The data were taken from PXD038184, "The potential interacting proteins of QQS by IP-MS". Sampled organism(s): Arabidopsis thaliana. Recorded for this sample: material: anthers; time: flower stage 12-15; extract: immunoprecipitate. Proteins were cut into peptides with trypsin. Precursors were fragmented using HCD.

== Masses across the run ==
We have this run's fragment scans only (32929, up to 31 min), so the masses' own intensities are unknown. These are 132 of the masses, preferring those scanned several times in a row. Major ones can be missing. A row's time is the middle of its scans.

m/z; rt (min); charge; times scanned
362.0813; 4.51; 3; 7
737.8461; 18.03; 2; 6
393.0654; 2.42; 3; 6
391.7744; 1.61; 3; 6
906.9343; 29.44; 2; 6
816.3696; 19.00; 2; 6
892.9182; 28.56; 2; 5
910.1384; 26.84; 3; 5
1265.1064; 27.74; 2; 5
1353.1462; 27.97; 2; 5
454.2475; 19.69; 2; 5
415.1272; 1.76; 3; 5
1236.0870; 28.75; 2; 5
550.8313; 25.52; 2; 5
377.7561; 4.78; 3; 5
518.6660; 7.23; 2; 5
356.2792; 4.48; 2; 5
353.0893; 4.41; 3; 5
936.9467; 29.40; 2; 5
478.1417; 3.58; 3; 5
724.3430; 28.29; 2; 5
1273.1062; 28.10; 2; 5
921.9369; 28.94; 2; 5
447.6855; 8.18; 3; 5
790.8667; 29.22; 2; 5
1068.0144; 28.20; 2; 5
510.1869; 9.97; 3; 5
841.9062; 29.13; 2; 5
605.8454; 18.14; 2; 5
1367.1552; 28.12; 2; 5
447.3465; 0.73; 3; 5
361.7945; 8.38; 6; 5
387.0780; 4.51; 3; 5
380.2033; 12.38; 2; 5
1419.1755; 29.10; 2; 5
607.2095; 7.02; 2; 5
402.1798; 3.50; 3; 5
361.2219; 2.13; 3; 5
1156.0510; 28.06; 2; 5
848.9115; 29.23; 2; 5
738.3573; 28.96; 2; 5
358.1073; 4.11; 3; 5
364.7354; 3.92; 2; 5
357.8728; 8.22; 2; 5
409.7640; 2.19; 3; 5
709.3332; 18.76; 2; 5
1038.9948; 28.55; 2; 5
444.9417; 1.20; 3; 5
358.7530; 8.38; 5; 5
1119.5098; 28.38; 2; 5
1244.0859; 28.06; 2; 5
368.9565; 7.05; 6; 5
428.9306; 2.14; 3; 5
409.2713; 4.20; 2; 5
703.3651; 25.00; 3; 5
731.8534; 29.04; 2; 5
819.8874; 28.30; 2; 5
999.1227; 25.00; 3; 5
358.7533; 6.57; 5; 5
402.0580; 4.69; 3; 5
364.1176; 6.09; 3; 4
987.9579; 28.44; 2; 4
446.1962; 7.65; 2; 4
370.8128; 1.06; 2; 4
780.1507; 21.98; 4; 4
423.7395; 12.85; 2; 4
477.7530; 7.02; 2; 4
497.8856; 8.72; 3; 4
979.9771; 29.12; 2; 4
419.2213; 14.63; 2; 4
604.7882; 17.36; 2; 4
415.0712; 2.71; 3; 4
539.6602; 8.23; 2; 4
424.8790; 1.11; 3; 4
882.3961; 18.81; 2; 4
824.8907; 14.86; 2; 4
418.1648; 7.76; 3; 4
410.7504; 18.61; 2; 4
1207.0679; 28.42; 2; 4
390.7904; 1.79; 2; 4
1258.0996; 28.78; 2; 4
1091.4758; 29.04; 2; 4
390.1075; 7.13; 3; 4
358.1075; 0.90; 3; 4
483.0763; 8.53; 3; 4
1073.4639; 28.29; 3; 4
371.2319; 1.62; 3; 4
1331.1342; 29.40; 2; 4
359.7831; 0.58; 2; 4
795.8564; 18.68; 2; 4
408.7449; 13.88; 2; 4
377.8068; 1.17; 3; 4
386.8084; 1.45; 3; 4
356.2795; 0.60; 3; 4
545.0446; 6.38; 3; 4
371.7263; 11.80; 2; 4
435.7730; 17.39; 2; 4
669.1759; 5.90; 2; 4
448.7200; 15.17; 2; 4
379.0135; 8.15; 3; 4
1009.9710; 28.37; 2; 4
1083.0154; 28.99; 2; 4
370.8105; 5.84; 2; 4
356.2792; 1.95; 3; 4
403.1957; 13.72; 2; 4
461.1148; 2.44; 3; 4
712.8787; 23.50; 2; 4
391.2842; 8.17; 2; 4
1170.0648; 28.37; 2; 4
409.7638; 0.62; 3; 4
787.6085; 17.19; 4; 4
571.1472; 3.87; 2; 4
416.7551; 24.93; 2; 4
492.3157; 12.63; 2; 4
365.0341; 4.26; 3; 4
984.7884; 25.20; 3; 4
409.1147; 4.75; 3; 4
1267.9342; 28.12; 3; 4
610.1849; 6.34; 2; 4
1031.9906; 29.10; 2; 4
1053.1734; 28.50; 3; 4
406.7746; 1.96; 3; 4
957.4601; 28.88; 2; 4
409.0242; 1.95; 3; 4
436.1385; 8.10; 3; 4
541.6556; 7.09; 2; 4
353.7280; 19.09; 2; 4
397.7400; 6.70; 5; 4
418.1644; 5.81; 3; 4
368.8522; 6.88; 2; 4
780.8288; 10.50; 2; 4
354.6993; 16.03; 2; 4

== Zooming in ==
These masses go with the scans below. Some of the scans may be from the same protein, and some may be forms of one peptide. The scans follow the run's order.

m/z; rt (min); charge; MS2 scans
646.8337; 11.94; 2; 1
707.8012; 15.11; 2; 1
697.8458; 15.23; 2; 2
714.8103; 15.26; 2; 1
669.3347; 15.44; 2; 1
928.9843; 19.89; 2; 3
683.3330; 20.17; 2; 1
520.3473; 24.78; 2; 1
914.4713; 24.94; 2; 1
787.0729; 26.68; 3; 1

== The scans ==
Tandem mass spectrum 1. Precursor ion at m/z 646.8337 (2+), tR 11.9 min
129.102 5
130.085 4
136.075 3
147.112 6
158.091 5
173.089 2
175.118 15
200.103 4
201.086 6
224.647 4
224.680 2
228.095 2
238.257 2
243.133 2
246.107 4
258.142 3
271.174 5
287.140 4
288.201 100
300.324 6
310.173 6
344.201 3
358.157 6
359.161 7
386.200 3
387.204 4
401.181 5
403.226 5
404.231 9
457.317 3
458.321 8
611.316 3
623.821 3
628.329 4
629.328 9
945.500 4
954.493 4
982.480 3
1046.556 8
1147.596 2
Top hit: no confident match

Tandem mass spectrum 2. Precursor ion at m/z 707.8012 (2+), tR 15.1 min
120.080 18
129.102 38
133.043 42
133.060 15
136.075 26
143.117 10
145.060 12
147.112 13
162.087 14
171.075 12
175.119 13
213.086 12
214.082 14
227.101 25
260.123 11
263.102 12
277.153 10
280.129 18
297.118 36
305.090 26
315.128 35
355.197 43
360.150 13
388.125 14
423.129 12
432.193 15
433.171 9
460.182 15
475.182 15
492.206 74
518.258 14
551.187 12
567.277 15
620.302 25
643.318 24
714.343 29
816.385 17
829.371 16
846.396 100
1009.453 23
Top hit: SGC(+57.02)TYPEKPDFN (confidence 0.99)
From: Adenosine kinase 1 (ADK1, Q9SF85) (or a close relative)
Interpreted peaks: 846.396 is y7; 492.206 is y4; 355.197 is PEK internal; 133.043 is imm(C(cam)); 714.343 is PEKPDF internal; 136.075 is imm(Y); 305.090 is b3; 227.101 is PE internal; 620.302 is y5; 1009.453 is y8; 120.080 is imm(F); 280.129 is y2; 829.371 is y7-NH3; 133.060 is y1; 475.182 is y4-NH3; 567.277 is PEKPD internal; 518.258 is YPEK internal; 388.125 is b4-H2O; 145.060 is b2; 551.187 is b5-H2O; 263.102 is y2-NH3; 213.086 is PD internal

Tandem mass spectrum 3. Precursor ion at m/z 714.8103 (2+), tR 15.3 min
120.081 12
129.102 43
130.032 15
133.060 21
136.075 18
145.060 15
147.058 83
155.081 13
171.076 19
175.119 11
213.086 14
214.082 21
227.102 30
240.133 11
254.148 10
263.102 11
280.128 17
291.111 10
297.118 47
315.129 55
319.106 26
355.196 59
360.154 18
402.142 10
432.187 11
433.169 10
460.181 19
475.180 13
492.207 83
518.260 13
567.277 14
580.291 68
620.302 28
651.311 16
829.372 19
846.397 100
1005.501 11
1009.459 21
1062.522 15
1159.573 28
Relative to scan 2, this peptide measures about 14.02 Da heavier. The peaks in common include scan 2's b2, y1, y2, y4, y5, y7 and y8. Shifted by that mass: that scan's b3 to 319.106.
Top hit: SGC(+71.04)TYPEKPDFN (confidence 0.90)
From: Adenosine kinase 1 (ADK1, Q9SF85) (or a close relative)
Interpreted peaks: 846.397 is y7; 492.207 is y4; 355.196 is PEK internal; 620.302 is y5; 319.106 is b3; 1009.459 is y8; 133.060 is y1; 829.372 is y7-NH3; 136.075 is imm(Y); 360.154 is PDF internal; 280.128 is y2; 145.060 is b2; 567.277 is PEKPD internal; 518.260 is YPEK internal; 475.180 is y4-NH3; 120.081 is imm(F); 263.102 is y2-NH3; 291.111 is a3; 402.142 is b4-H2O

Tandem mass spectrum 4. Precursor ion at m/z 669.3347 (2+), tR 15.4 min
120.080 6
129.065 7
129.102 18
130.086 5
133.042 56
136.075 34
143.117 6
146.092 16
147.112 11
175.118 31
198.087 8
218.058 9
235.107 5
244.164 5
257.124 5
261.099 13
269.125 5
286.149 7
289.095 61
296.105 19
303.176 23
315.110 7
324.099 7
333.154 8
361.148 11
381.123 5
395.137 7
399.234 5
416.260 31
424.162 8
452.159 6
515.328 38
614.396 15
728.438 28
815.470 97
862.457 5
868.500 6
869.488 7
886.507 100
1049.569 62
Top hit: AGC(+57.02)YASNVVIQR (confidence 0.99)
From: Adenosine kinase 1 (ADK1, Q9SF85) (or a close relative)
Interpreted peaks: 886.507 is y8; 815.470 is y7; 1049.569 is y9; 289.095 is b3; 133.042 is imm(C(cam)); 515.328 is y4; 136.075 is imm(Y); 175.118 is y1; 416.260 is y3; 728.438 is y6; 303.176 is y2; 296.105 is C(+57.02)Y-CO internal; 614.396 is y5; 261.099 is a3; 218.058 is GC(+57.02) internal; 424.162 is a4; 129.065 is b2; 395.137 is C(+57.02)YA internal; 324.099 is C(+57.02)Y internal; 286.149 is y2-NH3; 869.488 is y8-NH3; 452.159 is b4; 868.500 is y8-H2O; 235.107 is YA internal; 381.123 is GC(+57.02)Y internal; 399.234 is y3-NH3

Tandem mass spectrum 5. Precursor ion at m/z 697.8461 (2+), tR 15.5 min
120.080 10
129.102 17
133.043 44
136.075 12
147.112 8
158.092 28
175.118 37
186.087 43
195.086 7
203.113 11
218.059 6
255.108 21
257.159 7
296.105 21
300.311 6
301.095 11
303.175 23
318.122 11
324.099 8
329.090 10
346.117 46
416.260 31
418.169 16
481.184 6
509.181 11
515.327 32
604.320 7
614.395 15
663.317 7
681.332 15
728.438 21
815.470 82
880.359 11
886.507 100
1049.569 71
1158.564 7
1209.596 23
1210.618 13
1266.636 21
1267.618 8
Compared with scan 4, this peptide measures about 57.02 Da heavier. The peaks in common include scan 4's y2, y3, y4, y5, y6, y7, y8 and y9. Moved by the same mass: scan 4's b2 to 186.087, b3 to 346.117, b4 to 509.181.
Top hit: (+57.02)-AGC(+57.02)YASNVVIQR (confidence 0.75)
From: Adenosine kinase 1 (ADK1, Q9SF85) (or a close relative), if the peptide is right
Interpreted peaks: 886.507 is y8; 815.470 is y7; 1049.569 is y9; 346.117 is b3; 133.043 is imm(C(cam)); 186.087 is b2; 175.118 is y1; 515.327 is y4; 416.260 is y3; 158.092 is a2; 303.175 is y2; 1209.596 is y10; 728.438 is y6; 296.105 is C(+57.02)Y-CO internal; 614.395 is y5; 136.075 is imm(Y); 318.122 is a3; 880.359 is b8; 509.181 is b4; 324.099 is C(+57.02)Y internal; 218.059 is GC(+57.02) internal; 481.184 is a4

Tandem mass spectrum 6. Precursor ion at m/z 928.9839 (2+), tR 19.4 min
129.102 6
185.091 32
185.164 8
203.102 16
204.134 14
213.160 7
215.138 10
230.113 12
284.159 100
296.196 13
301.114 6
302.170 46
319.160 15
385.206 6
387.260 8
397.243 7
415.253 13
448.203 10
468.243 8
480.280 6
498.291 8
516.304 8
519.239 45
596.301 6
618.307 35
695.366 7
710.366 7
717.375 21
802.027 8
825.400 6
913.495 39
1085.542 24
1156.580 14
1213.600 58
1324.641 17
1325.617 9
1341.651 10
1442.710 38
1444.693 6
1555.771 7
Top hit: TTVITQGAD(+57.02)PVVVAEDGK (confidence 0.90)
From: Adenosine kinase 1 (ADK1, Q9SF85) (or a close relative)
Interpreted peaks: 284.159 is b3-H2O; 1213.600 is y12; 302.170 is b3; 519.239 is y5; 913.495 is y9; 1442.710 is y14; 618.307 is y6; 185.091 is b2-H2O; 1085.542 is y10; 717.375 is y7; 1324.641 is y13-NH3; 203.102 is b2; 319.160 is y3; 204.134 is y2; 1156.580 is y11; 415.253 is b4; 296.196 is PVV internal; 230.113 is TQ internal; 215.138 is IT internal; 1341.651 is y13; 448.203 is y4; 185.164 is VI-CO internal; 516.304 is b5; 387.260 is a4; 468.243 is D(+57.02)PVV internal; 498.291 is b5-H2O; 213.160 is VI internal; 397.243 is b4-H2O; 301.114 is GAD(+57.02) internal; 129.102 is y1-H2O

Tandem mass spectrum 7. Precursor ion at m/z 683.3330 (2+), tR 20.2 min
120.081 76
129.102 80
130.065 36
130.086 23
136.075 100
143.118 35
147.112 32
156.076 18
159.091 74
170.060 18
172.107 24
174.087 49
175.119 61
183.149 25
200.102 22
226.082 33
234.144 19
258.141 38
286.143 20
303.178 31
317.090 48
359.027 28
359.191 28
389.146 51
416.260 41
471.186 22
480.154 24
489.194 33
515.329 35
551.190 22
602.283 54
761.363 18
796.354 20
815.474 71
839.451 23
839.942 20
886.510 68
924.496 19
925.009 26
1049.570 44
Against scan 4, the neutral mass is about 28.00 Da heavier. The peaks in common include scan 4's y1, y2, y3, y4, y7, y8 and y9. Shifted by that mass: scan 4's b3 to 317.090, b4 to 480.154.
Top hit: (+27.99)-AGC(+57.02)YASNVVIQR (confidence 0.90)
From: Adenosine kinase 1 (ADK1, Q9SF85) (or a close relative)
Interpreted peaks: 136.075 is imm(Y); 815.474 is y7; 886.510 is y8; 175.119 is y1; 317.090 is b3; 1049.570 is y9; 416.260 is y3; 515.329 is y4; 303.178 is y2; 480.154 is b4; 551.190 is b5

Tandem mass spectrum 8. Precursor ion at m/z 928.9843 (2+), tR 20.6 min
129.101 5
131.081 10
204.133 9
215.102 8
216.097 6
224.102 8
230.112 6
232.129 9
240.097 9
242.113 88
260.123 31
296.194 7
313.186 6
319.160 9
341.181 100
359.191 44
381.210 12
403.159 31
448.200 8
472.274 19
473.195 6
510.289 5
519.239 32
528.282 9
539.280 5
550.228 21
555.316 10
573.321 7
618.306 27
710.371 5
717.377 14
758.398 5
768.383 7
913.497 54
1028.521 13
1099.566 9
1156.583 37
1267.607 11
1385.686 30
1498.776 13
Same precursor as scan 6. A modification may sit on another residue here, which would move the fragments between the two sites. Recurring here: scan 6's y2, y3, y4, y5, y6, y7 and y9.
Top hit: (+57.02)-TTVITQGADPVVVAEDGK (confidence 0.75)
From: Adenosine kinase 1 (ADK1, Q9SF85) (or a close relative), if the peptide is right
Interpreted peaks: 341.181 is b3-H2O; 242.113 is b2-H2O; 913.497 is y9; 359.191 is b3; 1156.583 is y12; 519.239 is y5; 260.123 is b2; 1385.686 is y14; 618.306 is y6; 472.274 is b4; 717.377 is y7; 1028.521 is y10; 1498.776 is y15; 1267.607 is y13-NH3; 555.316 is b5-H2O; 131.081 is a1; 232.129 is a2; 1099.566 is y11; 204.133 is y2; 319.160 is y3; 448.200 is y4; 296.194 is PVV internal; 573.321 is b5; 230.112 is TQ internal; 129.101 is y1-H2O; 758.398 is b7

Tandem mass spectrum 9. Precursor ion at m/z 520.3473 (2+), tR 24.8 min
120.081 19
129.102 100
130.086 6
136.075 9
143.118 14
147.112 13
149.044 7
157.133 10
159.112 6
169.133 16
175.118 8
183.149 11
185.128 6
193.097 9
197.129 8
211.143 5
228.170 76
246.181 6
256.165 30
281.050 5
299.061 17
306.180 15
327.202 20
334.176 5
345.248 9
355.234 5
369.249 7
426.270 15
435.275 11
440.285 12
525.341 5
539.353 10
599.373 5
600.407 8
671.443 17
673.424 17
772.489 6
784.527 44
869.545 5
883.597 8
Top hit: (+57.02)-VVLAAAIVVK (confidence 0.85)
From: Coatomer subunit delta (At5g05010, Q93Y22)
Interpreted peaks: 129.102 is a1; 228.170 is a2; 784.527 is y8; 256.165 is b2; 327.202 is LAAA internal; 671.443 is y7; 147.112 is y1; 440.285 is b4; 157.133 is LA-CO internal; 345.248 is y3; 883.597 is y9; 600.407 is y6; 369.249 is b3; 246.181 is y2; 130.086 is y1-NH3; 185.128 is LA internal; 355.234 is VLAA internal

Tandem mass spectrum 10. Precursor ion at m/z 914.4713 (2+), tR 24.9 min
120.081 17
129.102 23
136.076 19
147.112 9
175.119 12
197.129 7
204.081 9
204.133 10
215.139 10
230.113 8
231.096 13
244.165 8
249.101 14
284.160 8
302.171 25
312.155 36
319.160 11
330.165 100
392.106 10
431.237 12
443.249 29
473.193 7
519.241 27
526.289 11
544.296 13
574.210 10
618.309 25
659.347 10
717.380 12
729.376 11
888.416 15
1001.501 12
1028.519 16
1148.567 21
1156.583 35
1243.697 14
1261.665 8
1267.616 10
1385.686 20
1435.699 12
Against scan 6, this peptide measures about 29.03 Da lighter. The peaks in common include that scan's y2, y3, y5, y6 and y7.
Top hit: (+27.99)-TTVITQGADPVVVAEDGK (confidence 0.85)
From: Adenosine kinase 1 (ADK1, Q9SF85) (or a close relative)
Interpreted peaks: 330.165 is b3; 312.155 is b3-H2O; 1156.583 is y12; 443.249 is b4; 519.241 is y5; 302.171 is a3; 618.309 is y6; 129.102 is y1-H2O; 1385.686 is y14; 1028.519 is y10; 544.296 is b5; 231.096 is b2; 717.380 is y7; 526.289 is b5-H2O; 319.160 is y3; 729.376 is b7; 215.139 is IT internal; 204.133 is y2; 1267.616 is y13-NH3; 147.112 is y1; 230.113 is TQ internal; 197.129 is PV internal

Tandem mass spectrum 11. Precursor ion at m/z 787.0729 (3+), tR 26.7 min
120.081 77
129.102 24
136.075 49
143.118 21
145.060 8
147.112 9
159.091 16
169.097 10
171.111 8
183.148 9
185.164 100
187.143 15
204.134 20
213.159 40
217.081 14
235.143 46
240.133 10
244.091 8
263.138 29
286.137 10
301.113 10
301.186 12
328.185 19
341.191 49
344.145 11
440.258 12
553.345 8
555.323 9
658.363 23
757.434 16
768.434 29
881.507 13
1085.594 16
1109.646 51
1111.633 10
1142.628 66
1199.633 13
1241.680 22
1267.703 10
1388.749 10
Top hit: LVDTNGAGD(+57.02)AFVGGFLSQLVHGK (confidence 0.60)
From: Adenosine kinase 1 (ADK1, Q9SF85), if the peptide is right
Interpreted peaks: 185.164 is a2; 120.081 is imm(F); 1142.628 is y11; 341.191 is y3; 213.159 is b2; 768.434 is y7; 129.102 is y1-H2O; 1241.680 is y12; 204.134 is y2; 328.185 is b3; 1085.594 is y10; 217.081 is DT internal; 881.507 is y8; 440.258 is y4; 1388.749 is y13; 301.113 is AGD(+57.02) internal; 147.112 is y1; 244.091 is D(+57.02)A internal; 553.345 is y5

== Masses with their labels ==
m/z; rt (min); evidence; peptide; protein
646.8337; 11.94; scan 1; unknown; -
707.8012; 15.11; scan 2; SGC(+57.02)TYPEKPDFN; ADK1 (or a close relative)
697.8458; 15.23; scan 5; (+57.02)-AGC(+57.02)YASNVVIQR (uncertain); ADK1 (or a close relative), if the peptide is right
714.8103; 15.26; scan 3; SGC(+71.04)TYPEKPDFN; ADK1 (or a close relative)
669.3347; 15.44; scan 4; AGC(+57.02)YASNVVIQR; ADK1 (or a close relative)
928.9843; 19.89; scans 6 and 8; TTVITQGAD(+57.02)PVVVAEDGK; ADK1 (or a close relative)
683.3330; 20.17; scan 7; (+27.99)-AGC(+57.02)YASNVVIQR; ADK1 (or a close relative)
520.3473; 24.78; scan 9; (+57.02)-VVLAAAIVVK; At5g05010
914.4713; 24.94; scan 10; (+27.99)-TTVITQGADPVVVAEDGK; ADK1 (or a close relative)
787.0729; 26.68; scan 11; LVDTNGAGD(+57.02)AFVGGFLSQLVHGK (uncertain); ADK1, if the peptide is right

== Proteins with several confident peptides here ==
- Scans 2, 3, 4, 6, 7 and 10: 3 peptides of Adenosine kinase 1 (ADK1, Q9SF85). These scans cover residues 260-277 and 321-344 of its 344 residues. Each could also come from a close relative. Scans 5, 8 and 11 may belong here too.